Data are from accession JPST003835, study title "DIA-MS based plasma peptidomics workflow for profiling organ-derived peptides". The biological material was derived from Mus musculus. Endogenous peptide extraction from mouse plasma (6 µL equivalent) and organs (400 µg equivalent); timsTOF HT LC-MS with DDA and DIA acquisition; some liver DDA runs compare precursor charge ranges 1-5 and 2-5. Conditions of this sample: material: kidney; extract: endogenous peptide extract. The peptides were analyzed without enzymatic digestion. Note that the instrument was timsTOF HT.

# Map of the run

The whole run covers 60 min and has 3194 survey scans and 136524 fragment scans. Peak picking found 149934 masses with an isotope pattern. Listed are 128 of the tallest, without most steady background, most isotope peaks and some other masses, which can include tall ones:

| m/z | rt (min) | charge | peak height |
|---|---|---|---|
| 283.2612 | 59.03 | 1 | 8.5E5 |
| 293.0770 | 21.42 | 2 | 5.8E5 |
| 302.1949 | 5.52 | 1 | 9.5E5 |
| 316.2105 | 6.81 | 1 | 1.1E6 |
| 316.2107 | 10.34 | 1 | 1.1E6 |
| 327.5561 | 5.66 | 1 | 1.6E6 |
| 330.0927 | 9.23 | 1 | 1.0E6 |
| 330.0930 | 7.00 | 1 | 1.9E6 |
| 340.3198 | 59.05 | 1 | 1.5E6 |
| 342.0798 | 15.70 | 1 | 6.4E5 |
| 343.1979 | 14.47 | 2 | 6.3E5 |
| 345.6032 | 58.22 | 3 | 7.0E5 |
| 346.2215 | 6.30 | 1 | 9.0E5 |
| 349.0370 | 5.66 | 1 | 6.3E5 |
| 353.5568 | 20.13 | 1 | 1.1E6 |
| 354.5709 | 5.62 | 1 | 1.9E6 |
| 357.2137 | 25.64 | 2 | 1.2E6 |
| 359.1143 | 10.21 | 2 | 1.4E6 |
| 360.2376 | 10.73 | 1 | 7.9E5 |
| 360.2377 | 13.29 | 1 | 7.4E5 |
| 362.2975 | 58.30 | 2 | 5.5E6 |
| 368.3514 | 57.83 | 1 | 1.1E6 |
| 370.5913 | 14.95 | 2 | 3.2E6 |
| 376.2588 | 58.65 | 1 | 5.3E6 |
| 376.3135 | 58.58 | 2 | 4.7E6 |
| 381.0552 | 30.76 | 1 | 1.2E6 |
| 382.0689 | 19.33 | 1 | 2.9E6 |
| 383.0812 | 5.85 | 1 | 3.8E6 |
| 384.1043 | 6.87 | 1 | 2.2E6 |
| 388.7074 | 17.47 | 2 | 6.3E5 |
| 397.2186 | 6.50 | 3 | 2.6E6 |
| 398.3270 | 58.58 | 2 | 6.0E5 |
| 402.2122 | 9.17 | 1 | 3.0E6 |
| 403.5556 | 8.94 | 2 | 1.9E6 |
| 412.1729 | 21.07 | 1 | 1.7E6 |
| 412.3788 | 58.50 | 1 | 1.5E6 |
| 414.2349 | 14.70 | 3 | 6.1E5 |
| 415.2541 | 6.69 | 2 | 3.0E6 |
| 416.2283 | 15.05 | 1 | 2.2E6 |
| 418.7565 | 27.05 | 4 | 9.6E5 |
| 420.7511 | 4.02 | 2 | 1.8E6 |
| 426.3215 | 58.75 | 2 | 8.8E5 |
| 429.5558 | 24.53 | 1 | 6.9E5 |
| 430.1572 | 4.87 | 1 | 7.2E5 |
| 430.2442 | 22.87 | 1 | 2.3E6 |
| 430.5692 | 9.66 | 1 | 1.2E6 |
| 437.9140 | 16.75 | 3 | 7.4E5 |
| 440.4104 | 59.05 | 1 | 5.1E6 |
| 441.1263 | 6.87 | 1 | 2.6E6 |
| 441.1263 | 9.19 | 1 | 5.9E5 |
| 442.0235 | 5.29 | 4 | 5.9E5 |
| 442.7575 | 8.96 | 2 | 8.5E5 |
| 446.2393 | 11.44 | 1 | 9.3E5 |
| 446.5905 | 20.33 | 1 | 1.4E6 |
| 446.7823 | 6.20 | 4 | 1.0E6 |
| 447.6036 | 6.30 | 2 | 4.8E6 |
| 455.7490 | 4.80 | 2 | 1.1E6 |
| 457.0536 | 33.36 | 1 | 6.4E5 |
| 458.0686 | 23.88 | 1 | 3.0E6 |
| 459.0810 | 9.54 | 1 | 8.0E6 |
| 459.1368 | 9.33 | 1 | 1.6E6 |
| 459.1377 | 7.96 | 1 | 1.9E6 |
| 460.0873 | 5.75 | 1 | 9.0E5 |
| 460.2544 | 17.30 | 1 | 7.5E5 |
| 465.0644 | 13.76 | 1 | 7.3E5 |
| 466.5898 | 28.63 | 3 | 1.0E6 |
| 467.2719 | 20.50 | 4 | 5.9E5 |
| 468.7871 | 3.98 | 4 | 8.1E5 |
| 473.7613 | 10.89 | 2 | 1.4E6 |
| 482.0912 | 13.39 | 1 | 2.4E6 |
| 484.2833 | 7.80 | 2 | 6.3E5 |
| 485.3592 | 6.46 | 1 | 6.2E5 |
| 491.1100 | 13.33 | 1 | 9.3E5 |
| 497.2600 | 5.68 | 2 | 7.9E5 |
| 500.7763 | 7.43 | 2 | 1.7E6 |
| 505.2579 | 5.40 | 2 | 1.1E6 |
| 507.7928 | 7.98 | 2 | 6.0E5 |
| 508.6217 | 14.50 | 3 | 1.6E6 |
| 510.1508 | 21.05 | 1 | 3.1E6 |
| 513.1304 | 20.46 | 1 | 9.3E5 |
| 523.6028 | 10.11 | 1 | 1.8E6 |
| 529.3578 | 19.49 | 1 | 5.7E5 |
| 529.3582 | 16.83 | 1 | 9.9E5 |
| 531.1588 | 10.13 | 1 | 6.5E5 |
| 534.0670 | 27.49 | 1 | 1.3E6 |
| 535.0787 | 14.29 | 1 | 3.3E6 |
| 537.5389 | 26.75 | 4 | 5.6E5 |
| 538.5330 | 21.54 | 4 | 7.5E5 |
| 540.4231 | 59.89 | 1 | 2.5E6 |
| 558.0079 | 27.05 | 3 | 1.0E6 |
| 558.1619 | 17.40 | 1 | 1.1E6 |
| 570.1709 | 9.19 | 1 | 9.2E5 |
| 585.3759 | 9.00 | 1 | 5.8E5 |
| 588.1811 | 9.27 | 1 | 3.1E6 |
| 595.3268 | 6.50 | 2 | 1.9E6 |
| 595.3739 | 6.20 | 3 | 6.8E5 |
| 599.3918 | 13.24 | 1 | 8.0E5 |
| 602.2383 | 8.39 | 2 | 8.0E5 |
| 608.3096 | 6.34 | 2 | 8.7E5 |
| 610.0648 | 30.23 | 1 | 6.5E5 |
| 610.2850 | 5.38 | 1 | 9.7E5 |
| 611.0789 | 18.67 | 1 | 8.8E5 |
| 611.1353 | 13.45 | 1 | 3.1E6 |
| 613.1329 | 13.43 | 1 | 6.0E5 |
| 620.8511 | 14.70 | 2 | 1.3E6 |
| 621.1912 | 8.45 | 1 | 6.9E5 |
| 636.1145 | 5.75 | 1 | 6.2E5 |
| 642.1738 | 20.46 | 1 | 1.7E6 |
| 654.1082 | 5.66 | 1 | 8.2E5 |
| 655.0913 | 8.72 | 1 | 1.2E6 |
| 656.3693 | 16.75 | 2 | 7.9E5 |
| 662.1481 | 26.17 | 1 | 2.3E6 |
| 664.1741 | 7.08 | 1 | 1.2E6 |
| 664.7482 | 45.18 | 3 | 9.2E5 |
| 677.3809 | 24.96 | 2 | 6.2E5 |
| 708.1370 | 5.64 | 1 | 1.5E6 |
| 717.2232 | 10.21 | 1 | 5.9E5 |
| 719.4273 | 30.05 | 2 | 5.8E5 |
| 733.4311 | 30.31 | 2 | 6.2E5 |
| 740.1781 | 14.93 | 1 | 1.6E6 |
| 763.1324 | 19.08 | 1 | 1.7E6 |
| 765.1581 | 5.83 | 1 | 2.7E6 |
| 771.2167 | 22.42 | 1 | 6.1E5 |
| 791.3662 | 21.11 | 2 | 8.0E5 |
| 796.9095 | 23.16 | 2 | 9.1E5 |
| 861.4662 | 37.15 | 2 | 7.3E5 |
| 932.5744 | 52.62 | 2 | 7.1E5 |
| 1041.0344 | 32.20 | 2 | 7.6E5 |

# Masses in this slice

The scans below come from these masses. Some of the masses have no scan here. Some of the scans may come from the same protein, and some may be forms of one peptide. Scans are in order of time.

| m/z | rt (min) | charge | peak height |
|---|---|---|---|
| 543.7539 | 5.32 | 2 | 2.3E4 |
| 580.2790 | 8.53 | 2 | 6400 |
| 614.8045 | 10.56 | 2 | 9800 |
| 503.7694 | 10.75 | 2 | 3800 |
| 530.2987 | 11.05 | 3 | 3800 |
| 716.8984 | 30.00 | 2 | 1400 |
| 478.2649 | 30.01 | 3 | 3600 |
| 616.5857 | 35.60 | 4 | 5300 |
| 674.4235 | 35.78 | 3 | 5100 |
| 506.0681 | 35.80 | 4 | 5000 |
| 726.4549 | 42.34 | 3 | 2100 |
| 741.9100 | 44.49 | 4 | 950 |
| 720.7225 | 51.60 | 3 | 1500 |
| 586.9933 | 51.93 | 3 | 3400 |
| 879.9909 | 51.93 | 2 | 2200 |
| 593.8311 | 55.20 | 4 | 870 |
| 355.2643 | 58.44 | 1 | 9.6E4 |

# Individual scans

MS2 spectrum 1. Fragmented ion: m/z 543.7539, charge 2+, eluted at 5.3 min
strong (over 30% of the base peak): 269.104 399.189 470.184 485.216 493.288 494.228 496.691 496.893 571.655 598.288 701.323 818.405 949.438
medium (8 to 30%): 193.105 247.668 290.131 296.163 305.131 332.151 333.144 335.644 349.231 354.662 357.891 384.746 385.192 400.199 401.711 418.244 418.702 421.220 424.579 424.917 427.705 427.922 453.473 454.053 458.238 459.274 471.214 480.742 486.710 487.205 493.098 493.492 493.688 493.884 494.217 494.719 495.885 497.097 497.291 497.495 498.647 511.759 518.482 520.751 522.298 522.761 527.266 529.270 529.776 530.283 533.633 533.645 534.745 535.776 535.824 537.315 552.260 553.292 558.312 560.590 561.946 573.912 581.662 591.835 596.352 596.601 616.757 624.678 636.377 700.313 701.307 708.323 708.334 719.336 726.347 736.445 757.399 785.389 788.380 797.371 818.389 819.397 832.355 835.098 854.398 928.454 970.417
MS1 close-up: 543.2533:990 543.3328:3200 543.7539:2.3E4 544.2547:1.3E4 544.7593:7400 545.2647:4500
Fragment matches:
- 290.131: y3
- 818.405: y9
- 949.438: y10
- 269.104: b2
- 470.184: b5
- 598.288: b6
- 726.347: b7
- 797.371: b8
- 399.189: b8++
- 854.398: b9
- 427.705: b9++
- 485.216: b10++
- 471.214: y5-H2O
- 708.323: b7-H2O
- 354.662: b7-H2O++
- 418.702: b9-H2O++
- 534.745: precursor-H2O++
Proposed sequence: HMGGSKQAGDV
Posterior probability: 0.99
Alternatives: -
From: Fibrinogen gamma chain (Fgg, Q8VCM7)

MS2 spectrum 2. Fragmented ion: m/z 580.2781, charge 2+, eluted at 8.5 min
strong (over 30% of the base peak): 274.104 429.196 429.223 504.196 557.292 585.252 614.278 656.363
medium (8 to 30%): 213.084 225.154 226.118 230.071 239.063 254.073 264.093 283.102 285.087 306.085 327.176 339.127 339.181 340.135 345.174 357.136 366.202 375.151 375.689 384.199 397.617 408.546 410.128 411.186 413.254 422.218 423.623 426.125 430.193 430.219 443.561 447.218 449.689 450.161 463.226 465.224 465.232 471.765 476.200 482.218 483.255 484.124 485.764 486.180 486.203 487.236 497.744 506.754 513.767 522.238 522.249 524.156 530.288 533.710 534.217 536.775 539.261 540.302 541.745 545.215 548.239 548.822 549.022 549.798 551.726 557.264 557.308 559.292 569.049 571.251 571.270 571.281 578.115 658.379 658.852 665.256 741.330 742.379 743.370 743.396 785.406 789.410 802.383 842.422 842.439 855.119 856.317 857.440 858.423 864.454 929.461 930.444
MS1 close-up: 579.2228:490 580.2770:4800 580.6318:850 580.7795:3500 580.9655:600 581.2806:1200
Fragment matches:
- 429.196: y4
- 557.292: y5
- 656.363: y6
- 785.406: y7
- 842.422: y8
- 929.461: y9
- 465.232: y9++
- 375.151: b4
- 504.196: b5
- 463.226: b9++
- 506.754: b10++
- 411.186: y4-H2O
- 384.199: y7-H2O++
- 213.084: b2-H2O
- 357.136: b4-H2O
- 486.180: b5-H2O
- 585.252: b6-H2O
- 497.744: b10-H2O++
- 476.200: a5
- 571.270: precursor-H2O++
- 274.104: int. SGE
Proposed sequence: ETSGEVKPPSE
Posterior probability: 0.99
Alternatives: -
From: UPF0461 protein C5orf24 homolog (Q80X32)

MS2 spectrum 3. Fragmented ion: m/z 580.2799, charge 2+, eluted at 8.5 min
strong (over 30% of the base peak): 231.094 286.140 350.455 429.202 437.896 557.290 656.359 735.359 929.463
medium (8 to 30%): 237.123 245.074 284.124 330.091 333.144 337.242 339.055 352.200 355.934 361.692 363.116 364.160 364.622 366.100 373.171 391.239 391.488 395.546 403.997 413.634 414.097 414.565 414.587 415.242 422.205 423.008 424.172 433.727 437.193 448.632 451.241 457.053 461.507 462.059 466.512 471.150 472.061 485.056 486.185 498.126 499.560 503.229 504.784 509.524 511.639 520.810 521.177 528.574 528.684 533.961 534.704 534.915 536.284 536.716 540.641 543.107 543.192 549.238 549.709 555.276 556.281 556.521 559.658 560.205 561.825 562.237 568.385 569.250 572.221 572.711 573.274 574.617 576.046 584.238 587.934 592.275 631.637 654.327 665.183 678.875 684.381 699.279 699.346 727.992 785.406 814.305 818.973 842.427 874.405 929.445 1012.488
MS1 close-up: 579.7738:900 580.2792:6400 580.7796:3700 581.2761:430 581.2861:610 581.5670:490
The same precursor as scan 2 and at about the same time. The peaks in common include that scan's y4, y5, y6, y7, y8 and y9.
Fragment matches:
- 429.202: y4
- 557.290: y5
- 656.359: y6
- 785.406: y7
- 842.427: y8
- 929.463: y9
- 231.094: b2
- 1012.488: b10
- 486.185: b5-H2O
Proposed sequence: ETSGEVKPPSE
Posterior probability: 0.99
Alternatives: -
From: UPF0461 protein C5orf24 homolog (Q80X32)

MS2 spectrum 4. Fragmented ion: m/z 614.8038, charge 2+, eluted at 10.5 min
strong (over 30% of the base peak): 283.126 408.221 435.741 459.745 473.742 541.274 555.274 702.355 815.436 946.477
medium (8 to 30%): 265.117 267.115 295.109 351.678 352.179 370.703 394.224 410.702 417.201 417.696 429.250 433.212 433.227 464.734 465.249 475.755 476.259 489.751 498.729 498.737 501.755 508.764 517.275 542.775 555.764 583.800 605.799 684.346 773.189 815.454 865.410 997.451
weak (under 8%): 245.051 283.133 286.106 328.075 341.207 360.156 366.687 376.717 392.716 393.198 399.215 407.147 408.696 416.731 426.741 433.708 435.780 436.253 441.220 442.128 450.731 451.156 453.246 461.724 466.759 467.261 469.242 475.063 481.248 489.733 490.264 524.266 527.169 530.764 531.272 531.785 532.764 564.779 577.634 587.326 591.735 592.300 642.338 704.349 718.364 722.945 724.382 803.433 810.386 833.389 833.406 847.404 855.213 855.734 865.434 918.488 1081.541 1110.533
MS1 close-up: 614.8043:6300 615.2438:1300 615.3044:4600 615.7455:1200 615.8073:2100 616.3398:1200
Fragment matches:
- 283.126: y2
- 542.775: y9++
- 429.250: b4
- 587.326: b6
- 702.355: b7
- 351.678: b7++
- 815.436: b8
- 408.221: b8++
- 946.477: b9
- 473.742: b9++
- 555.274: b10++
- 265.117: y2-H2O
- 684.346: b7-H2O
- 399.215: b8-H2O++
- 918.488: a9
- 605.799: precursor-H2O++
- 360.156: int. DIM
Proposed sequence: SGRKGTDIMYT
Posterior probability: 0.98
Alternatives: -
From: ADP/ATP translocase 2 (Slc25a5, P51881)

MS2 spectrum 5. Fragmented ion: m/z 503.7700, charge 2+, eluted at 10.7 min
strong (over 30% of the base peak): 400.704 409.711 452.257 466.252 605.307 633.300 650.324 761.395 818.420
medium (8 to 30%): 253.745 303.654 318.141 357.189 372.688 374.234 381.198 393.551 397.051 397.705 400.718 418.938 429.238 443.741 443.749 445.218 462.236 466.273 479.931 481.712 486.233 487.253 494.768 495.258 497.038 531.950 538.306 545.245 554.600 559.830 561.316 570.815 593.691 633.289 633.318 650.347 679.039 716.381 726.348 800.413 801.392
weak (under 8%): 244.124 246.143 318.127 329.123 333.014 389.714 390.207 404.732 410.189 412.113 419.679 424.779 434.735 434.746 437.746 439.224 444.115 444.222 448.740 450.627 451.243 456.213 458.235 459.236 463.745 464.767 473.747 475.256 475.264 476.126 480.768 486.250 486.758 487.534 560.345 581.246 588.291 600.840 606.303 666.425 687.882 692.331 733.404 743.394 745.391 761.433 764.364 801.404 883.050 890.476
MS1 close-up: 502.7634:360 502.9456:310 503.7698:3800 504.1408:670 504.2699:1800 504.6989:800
Fragment matches:
- 246.143: y3
- 374.234: y4
- 650.347: y6
- 357.189: b3
- 486.233: b4
- 633.300: b5
- 761.395: b6
- 381.198: b6++
- 818.420: b7
- 409.711: b7++
- 466.252: b8++
- 633.318: y6-NH3
- 743.394: b6-H2O
- 372.688: b6-NH3++
- 800.413: b7-H2O
- 801.392: b7-NH3
- 400.704: b7-H2O++
- 458.235: a4
- 605.307: a5
- 733.404: a6
- 494.768: precursor-H2O++
- 495.258: precursor-NH3++
- 462.236: int. EFKG
- 561.316: int. REFK
Proposed sequence: AEREFKGLG
Posterior probability: 0.99
Alternatives: -
From: ADP/ATP translocase 2 (Slc25a5, P51881)

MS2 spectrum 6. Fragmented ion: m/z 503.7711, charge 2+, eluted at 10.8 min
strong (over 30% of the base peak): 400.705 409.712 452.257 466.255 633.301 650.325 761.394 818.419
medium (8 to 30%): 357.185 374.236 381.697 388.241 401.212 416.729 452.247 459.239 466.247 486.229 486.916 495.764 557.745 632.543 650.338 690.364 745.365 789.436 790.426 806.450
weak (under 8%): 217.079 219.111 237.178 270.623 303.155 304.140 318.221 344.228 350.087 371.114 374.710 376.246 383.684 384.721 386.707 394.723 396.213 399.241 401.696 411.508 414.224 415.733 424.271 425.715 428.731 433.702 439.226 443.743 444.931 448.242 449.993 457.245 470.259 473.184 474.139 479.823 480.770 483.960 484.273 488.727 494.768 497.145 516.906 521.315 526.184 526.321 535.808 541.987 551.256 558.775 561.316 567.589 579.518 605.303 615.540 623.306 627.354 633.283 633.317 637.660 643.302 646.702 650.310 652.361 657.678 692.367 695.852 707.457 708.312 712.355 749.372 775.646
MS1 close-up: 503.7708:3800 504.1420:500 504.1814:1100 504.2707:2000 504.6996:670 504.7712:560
Same precursor as scan 5 and at about the same time. Shared peaks include scan 5's b4, b5, b6, b7, b7++, b8++, y4 and y6.
Fragment matches:
- 374.236: y4
- 521.315: y5
- 650.338: y6
- 806.450: y7
- 357.185: b3
- 486.229: b4
- 633.301: b5
- 761.394: b6
- 818.419: b7
- 409.712: b7++
- 466.255: b8++
- 633.317: y6-NH3
- 789.436: y7-NH3
- 394.723: y7-H2O++
- 459.239: y8-H2O++
- 400.705: b7-H2O++
- 457.245: b8-H2O++
- 605.303: a5
- 790.426: a7
- 494.768: precursor-H2O++
- 561.316: int. REFK
Proposed sequence: AEREFKGLG
Posterior probability: 0.99
Alternatives: -
From: ADP/ATP translocase 2 (Slc25a5, P51881)

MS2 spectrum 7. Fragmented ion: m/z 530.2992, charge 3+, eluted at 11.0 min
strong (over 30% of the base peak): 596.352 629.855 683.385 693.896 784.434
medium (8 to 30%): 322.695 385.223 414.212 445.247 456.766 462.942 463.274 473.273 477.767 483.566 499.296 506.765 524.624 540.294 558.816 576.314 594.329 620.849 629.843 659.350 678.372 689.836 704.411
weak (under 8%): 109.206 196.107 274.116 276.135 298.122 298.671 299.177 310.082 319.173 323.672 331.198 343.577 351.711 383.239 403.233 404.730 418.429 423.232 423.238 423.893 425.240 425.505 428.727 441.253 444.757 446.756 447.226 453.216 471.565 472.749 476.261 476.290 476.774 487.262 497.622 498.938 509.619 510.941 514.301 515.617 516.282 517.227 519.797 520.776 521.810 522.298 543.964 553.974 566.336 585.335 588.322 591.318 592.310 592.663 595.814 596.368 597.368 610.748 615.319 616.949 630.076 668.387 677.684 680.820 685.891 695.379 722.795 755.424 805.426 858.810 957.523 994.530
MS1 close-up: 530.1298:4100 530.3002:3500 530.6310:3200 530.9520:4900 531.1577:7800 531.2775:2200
Fragment matches:
- 499.296: y5
- 596.352: y6
- 683.385: y7
- 784.434: y8
- 456.766: y9++
- 558.816: y11++
- 594.329: y12++
- 629.843: y13++
- 693.896: y14++
- 331.198: b3
- 473.273: b5
- 403.233: b8++
- 620.849: y13-H2O++
- 659.350: b7-H2O
- 444.757: b9-H2O++
- 445.247: b9-NH3++
- 524.624: precursor-NH3+++
- 276.135: int. AGF
Proposed sequence: TTKAAGFKTSPGRPLG
Posterior probability: 0.99
Alternatives: -
From: UPF0461 protein C5orf24 homolog (Q80X32)

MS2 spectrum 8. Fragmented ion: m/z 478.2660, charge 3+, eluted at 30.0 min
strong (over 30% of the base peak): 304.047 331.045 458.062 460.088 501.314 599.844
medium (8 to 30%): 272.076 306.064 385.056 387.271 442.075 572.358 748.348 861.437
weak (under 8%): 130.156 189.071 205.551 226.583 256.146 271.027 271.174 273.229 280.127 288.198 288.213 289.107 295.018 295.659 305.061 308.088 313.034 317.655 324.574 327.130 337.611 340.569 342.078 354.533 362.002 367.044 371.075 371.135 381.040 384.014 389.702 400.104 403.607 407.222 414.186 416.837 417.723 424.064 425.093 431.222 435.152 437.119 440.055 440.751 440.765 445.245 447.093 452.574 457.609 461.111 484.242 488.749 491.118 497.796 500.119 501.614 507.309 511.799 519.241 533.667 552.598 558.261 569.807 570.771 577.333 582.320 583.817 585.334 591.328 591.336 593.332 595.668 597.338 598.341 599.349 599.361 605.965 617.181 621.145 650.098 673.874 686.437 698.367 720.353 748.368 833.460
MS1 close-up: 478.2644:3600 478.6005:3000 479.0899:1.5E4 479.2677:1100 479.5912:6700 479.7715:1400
Fragment matches:
- 387.271: y3
- 501.314: y4
- 599.844: y10++
- 317.655: b5++
- 748.348: b6
- 861.437: b7
- 431.222: b7++
- 271.174: y2-NH3
- 591.328: y10-NH3++
- 720.353: a6
Proposed sequence: SFWRGNLANVIR
Posterior probability: 0.99
Alternatives: -
From: ADP/ATP translocase 2 (Slc25a5, P51881) (or a close relative)

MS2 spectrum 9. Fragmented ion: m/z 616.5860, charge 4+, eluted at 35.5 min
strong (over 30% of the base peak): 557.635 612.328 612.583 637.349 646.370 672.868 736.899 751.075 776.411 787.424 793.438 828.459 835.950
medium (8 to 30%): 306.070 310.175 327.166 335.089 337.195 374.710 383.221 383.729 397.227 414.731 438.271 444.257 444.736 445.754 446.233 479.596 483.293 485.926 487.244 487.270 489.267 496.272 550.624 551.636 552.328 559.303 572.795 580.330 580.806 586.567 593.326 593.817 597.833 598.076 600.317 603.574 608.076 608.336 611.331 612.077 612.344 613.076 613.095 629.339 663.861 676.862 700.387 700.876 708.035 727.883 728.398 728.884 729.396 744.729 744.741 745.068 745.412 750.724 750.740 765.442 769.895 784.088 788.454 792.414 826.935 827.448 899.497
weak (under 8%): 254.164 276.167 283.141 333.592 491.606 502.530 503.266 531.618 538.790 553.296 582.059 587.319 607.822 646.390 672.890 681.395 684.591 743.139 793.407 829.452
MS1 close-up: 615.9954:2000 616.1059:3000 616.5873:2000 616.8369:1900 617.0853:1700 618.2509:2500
Fragment matches:
- 310.175: y2
- 438.271: y3
- 553.296: y4
- 681.395: y5
- 828.459: y6
- 414.731: y6++
- 899.497: y7
- 580.806: y9++
- 637.349: y10++
- 672.868: y11++
- 736.899: y12++
- 491.606: y12+++
- 787.424: y13++
- 835.950: y14++
- 557.635: y14+++
- 750.740: y18+++
- 646.370: b5
- 793.438: b6
- 397.227: b6++
- 445.754: b7++
- 496.272: b8++
- 663.861: y11-H2O++
- 727.883: y12-H2O++
- 728.398: y12-NH3++
- 826.935: y14-H2O++
- 827.448: y14-NH3++
- 629.339: b5-NH3
- 776.411: b6-NH3
- 487.270: b8-H2O++
- 700.387: b12-H2O++
- 700.876: b12-NH3++
- 765.442: a6
- 612.077: precursor-H2O++++
- 612.328: precursor-NH3++++
- 327.166: int. PTQ
- 612.583: precursor-NH3++++ iso1
- 751.075: y18+++ iso1
Proposed sequence: NVIRYFPTQALNFAFKDKYK
Posterior probability: 0.99
Alternatives: -
From: ADP/ATP translocase 2 (Slc25a5, P51881) (or a close relative)

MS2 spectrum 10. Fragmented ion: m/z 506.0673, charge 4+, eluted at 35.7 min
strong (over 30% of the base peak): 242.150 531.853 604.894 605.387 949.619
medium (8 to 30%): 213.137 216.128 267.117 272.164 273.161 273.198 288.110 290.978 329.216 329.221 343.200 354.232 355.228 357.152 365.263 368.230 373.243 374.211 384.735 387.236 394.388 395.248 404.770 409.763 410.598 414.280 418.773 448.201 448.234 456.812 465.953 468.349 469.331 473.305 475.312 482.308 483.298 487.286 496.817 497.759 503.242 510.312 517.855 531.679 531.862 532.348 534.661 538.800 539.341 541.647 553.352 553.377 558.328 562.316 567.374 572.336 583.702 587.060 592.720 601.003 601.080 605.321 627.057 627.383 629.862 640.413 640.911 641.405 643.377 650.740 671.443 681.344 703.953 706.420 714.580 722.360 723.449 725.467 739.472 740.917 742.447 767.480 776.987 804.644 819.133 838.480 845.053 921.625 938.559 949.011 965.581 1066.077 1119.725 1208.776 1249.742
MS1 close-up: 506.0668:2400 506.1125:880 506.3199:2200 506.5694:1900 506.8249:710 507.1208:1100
Fragment matches:
- 373.243: y3
- 1208.776: y10
- 604.894: y10++
- 640.413: y11++
- 725.467: y13++
- 627.057: y17+++
- 650.740: y18+++
- 343.200: b4
- 572.336: b6
- 643.377: b7
- 742.447: b8
- 242.150: y2-H2O
- 767.480: y14-NH3++
Proposed sequence: AAISKTAVAPIERVKLLLQ
Posterior probability: 0.90
Alternatives: -
From: ADP/ATP translocase 2 (Slc25a5, P51881)

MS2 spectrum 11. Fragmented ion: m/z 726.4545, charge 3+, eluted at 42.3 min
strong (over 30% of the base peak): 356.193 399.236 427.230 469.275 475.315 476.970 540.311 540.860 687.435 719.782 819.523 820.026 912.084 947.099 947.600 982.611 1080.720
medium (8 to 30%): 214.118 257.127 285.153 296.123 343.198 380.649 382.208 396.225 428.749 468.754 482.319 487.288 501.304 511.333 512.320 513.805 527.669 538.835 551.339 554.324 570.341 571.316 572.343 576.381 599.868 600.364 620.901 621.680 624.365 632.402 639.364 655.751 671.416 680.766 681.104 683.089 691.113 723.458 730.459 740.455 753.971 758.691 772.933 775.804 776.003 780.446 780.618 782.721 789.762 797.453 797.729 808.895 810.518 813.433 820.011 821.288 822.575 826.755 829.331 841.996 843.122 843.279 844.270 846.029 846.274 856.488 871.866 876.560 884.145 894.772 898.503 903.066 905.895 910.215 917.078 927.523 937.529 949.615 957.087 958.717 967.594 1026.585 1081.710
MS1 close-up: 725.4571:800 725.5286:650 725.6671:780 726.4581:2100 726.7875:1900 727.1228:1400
Fragment matches:
- 1080.720: y9
- 540.860: y9++
- 576.381: y10++
- 776.003: y14++
- 819.523: y15++
- 947.099: y18++
- 982.611: y19++
- 214.118: b3
- 285.153: b4
- 356.193: b5
- 427.230: b6
- 540.311: b7
- 856.488: b10
- 428.749: b10++
- 927.523: b11
- 1026.585: b12
- 513.805: b12++
- 810.518: y15-H2O++
- 903.066: y17-NH3++
- 399.236: a6
- 512.320: a7
- 343.198: int. AAIS
- 820.026: y15++ iso1
Proposed sequence: GGVAAAISKTAVAPIERVKLLL
Posterior probability: 0.90
Alternatives: -
From: ADP/ATP translocase 2 (Slc25a5, P51881)

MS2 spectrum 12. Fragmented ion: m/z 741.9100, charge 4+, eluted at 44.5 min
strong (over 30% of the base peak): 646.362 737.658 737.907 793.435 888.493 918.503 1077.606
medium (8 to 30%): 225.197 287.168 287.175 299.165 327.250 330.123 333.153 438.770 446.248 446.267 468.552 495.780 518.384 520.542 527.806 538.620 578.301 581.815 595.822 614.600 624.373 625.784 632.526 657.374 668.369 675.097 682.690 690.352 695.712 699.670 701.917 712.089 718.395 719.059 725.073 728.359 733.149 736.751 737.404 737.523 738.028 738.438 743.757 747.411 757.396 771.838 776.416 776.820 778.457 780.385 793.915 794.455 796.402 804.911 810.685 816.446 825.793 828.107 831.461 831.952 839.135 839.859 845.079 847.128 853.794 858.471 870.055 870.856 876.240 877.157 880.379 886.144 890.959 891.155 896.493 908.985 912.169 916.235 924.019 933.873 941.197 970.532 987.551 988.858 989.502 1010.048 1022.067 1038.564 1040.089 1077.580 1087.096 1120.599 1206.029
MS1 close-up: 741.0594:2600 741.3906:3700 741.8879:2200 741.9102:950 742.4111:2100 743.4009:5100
Compared with scan 9, the neutral mass is about 501.30 Da heavier. Recurring here: scan 9's b5 and b6. Shifted by that mass, divided by the ion's charge: that scan's y9++ to 831.461 (y13++ here), y12++ to 987.551 (y16++ here).
Fragment matches:
- 527.806: y8++
- 831.461: y13++
- 987.551: y16++
- 828.107: y20+++
- 646.362: b5
- 793.435: b6
- 595.822: b10++
- 1077.580: b18++
- 858.471: b21+++
- 794.455: y6-NH3
- 776.416: b6-NH3
- 737.404: precursor-H2O++++
- 737.658: precursor-NH3++++
- 737.907: precursor-NH3++++ iso1
Proposed sequence: NVIRYFPTQALNFAFKDKYKQIFL
Posterior probability: 0.90
Alternatives: -
From: ADP/ATP translocase 2 (Slc25a5, P51881) (or a close relative)

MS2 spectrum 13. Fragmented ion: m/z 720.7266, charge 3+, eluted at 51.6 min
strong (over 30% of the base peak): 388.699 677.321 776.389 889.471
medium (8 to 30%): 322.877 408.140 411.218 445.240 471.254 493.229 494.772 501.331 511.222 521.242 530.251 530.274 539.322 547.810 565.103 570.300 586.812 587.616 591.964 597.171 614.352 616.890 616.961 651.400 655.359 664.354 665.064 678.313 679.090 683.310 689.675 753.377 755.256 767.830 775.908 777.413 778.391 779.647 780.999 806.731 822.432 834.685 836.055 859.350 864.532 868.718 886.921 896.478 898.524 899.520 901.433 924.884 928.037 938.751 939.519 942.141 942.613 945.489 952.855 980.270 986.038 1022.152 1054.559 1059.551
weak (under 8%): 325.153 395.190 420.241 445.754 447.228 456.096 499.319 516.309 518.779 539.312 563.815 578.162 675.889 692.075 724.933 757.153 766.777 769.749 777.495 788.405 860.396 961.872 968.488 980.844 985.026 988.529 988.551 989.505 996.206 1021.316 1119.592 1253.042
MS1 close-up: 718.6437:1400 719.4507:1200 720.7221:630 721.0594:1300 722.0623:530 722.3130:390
Fragment matches:
- 411.218: y3
- 539.322: y4
- 896.478: y7
- 1059.551: y8
- 530.274: y8++
- 586.812: y9++
- 530.251: b6
- 677.321: b7
- 776.389: b8
- 388.699: b8++
- 889.471: b9
- 445.240: b9++
- 988.551: b10
- 494.772: b10++
- 939.519: b17++
- 408.140: int. YDE
Proposed sequence: RGMGGAFVLVLYDEIKKYT
Posterior probability: 0.99
Alternatives: -
From: ADP/ATP translocase 2 (Slc25a5, P51881)

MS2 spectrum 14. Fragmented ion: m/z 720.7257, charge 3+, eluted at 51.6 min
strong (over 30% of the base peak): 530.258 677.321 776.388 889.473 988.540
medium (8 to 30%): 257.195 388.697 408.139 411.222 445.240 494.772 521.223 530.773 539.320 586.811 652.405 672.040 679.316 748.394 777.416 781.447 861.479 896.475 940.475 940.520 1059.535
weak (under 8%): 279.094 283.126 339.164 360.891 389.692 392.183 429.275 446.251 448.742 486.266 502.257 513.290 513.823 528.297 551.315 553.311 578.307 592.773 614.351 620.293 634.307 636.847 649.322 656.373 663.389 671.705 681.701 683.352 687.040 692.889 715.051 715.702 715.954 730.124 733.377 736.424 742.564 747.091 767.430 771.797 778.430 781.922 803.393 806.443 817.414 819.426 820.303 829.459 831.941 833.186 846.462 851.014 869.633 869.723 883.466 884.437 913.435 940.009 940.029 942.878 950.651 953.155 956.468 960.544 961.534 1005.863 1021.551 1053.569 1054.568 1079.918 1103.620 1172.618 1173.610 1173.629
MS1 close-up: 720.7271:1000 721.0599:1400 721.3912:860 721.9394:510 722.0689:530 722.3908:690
Same precursor as scan 13 and at about the same time. The peaks in common include scan 13's b9++, b10, b10++, y3, y4, y7, y8 and y9++.
Fragment matches:
- 283.126: y2
- 411.222: y3
- 539.320: y4
- 652.405: y5
- 781.447: y6
- 896.475: y7
- 448.742: y7++
- 1059.535: y8
- 1172.618: y9
- 586.811: y9++
- 692.889: y11++
- 530.258: b6
- 677.321: b7
- 339.164: b7++
- 776.388: b8
- 388.697: b8++
- 889.473: b9
- 445.240: b9++
- 988.540: b10
- 494.772: b10++
- 551.315: b11++
- 578.307: y9-NH3++
- 486.266: b10-NH3++
- 502.257: a6
- 649.322: a7
- 748.394: a8
- 861.479: a9
- 960.544: a10
- 715.051: precursor-NH3+++
- 257.195: int. KK
- 392.183: int. LYD
- 408.139: int. YDE
- 521.223: int. LYDE
- 1173.629: y9 iso1
Proposed sequence: RGMGGAFVLVLYDEIKKYT
Posterior probability: 0.99
Alternatives: -
From: ADP/ATP translocase 2 (Slc25a5, P51881)

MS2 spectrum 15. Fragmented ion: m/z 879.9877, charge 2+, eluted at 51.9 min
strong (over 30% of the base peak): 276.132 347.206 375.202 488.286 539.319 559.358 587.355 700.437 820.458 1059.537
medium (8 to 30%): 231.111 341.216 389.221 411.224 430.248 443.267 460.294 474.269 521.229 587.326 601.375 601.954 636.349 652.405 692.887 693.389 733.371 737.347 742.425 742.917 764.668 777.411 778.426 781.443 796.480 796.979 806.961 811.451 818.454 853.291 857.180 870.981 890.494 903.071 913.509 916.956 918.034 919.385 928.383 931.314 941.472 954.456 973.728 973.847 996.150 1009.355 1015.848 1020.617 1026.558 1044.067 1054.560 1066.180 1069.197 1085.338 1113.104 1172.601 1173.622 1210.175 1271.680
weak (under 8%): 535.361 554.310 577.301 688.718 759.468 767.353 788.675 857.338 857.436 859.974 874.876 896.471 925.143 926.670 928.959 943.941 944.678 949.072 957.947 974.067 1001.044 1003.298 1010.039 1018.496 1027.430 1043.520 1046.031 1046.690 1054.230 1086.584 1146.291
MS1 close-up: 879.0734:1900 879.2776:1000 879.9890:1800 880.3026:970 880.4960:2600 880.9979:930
Against scan 14, this peptide measures about 401.19 Da lighter. Shared peaks include scan 14's y3, y4, y5, y6, y7, y8 and y11++. Shifted by that mass: scan 14's b7 to 276.132 (b3 here), b8 to 375.202 (b4 here), b9 to 488.286 (b5 here), b10 to 587.355 (b6 here).
Fragment matches:
- 411.224: y3
- 539.319: y4
- 652.405: y5
- 781.443: y6
- 896.471: y7
- 1059.537: y8
- 1271.680: y10
- 636.349: y10++
- 692.887: y11++
- 742.425: y12++
- 276.132: b3
- 375.202: b4
- 488.286: b5
- 587.355: b6
- 700.437: b7
- 820.458: b14++
- 806.961: y13-H2O++
- 811.451: b14-H2O++
- 347.206: a4
- 460.294: a5
- 559.358: a6
- 870.981: precursor-H2O++
Proposed sequence: GAFVLVLYDEIKKYT
Posterior probability: 0.99
Alternatives: -
From: ADP/ATP translocase 2 (Slc25a5, P51881)

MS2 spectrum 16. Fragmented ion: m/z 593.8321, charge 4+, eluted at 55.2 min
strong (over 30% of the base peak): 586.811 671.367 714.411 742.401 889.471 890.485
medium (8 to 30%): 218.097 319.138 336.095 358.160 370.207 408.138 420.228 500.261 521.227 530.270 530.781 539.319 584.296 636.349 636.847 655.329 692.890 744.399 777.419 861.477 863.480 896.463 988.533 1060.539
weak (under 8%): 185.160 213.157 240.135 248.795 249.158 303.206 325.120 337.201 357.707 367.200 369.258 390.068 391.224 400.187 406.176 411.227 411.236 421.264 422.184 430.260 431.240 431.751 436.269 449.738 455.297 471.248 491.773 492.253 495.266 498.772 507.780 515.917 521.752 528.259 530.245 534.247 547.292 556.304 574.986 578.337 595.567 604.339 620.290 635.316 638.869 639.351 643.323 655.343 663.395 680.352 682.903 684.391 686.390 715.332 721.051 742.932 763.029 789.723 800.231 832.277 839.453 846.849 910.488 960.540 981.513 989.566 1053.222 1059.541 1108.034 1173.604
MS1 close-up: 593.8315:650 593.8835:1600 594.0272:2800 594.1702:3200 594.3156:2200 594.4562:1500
Against scan 13, the neutral mass is about 212.14 Da heavier. Shared peaks include scan 13's y3, y4, y7, y8, y8++ and y9++. Shifted by that mass: that scan's b6 to 742.401 (b8 here), b7 to 889.471 (b9 here), b8 to 988.533 (b10 here).
Fragment matches:
- 411.227: y3
- 539.319: y4
- 391.224: y6++
- 896.463: y7
- 1059.541: y8
- 530.270: y8++
- 586.811: y9++
- 636.349: y10++
- 692.890: y11++
- 213.157: b2
- 369.258: b3
- 671.367: b7
- 742.401: b8
- 889.471: b9
- 988.533: b10
- 521.752: y8-NH3++
- 714.411: a8
- 861.477: a9
- 960.540: a10
- 358.160: int. DEI
- 408.138: int. YDE
- 636.847: y10++ iso1
Proposed sequence: VLRGMGGAFVLVLYDEIKKYT
Posterior probability: 0.99
Alternatives: -
From: ADP/ATP translocase 2 (Slc25a5, P51881)

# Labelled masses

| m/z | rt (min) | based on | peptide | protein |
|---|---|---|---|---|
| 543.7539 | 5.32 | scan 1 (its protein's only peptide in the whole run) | HMGGSKQAGDV | Fgg (rests on one peptide) |
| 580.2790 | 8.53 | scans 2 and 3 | ETSGEVKPPSE | UPF0461 protein C5orf24 homolog (Q80X32) |
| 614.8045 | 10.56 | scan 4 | SGRKGTDIMYT | Slc25a5 |
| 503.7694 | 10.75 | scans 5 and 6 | AEREFKGLG | Slc25a5 |
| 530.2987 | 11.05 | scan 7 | TTKAAGFKTSPGRPLG | UPF0461 protein C5orf24 homolog (Q80X32) |
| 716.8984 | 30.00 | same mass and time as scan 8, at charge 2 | SFWRGNLANVIR | Slc25a5 (or a close relative) |
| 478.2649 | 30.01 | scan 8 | SFWRGNLANVIR | Slc25a5 (or a close relative) |
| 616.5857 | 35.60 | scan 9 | NVIRYFPTQALNFAFKDKYK | Slc25a5 (or a close relative) |
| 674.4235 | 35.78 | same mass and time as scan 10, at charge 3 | AAISKTAVAPIERVKLLLQ | Slc25a5 |
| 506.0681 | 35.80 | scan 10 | AAISKTAVAPIERVKLLLQ | Slc25a5 |
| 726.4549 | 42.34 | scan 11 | GGVAAAISKTAVAPIERVKLLL | Slc25a5 |
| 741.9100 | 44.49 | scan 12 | NVIRYFPTQALNFAFKDKYKQIFL | Slc25a5 (or a close relative) |
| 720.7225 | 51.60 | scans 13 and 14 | RGMGGAFVLVLYDEIKKYT | Slc25a5 |
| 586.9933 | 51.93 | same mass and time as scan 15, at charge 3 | GAFVLVLYDEIKKYT | Slc25a5 |
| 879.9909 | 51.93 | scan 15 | GAFVLVLYDEIKKYT | Slc25a5 |
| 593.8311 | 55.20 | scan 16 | VLRGMGGAFVLVLYDEIKKYT | Slc25a5 |
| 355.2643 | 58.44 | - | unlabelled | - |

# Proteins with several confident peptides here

- Scans 2, 3 and 7: 2 peptides of UPF0461 protein C5orf24 homolog (Q80X32). These scans cover residues 112-127 and 178-188 of its 188 residues.
- Scans 4, 5, 6, 8, 9, 10, 11, 12, 13, 14, 15 and 16: 10 peptides of ADP/ATP translocase 2 (Slc25a5, P51881). These scans cover residues 15-37, 69-100, 150-158, 242-252 and 278-298 of its 298 residues. 3 of the peptides could also come from a close relative.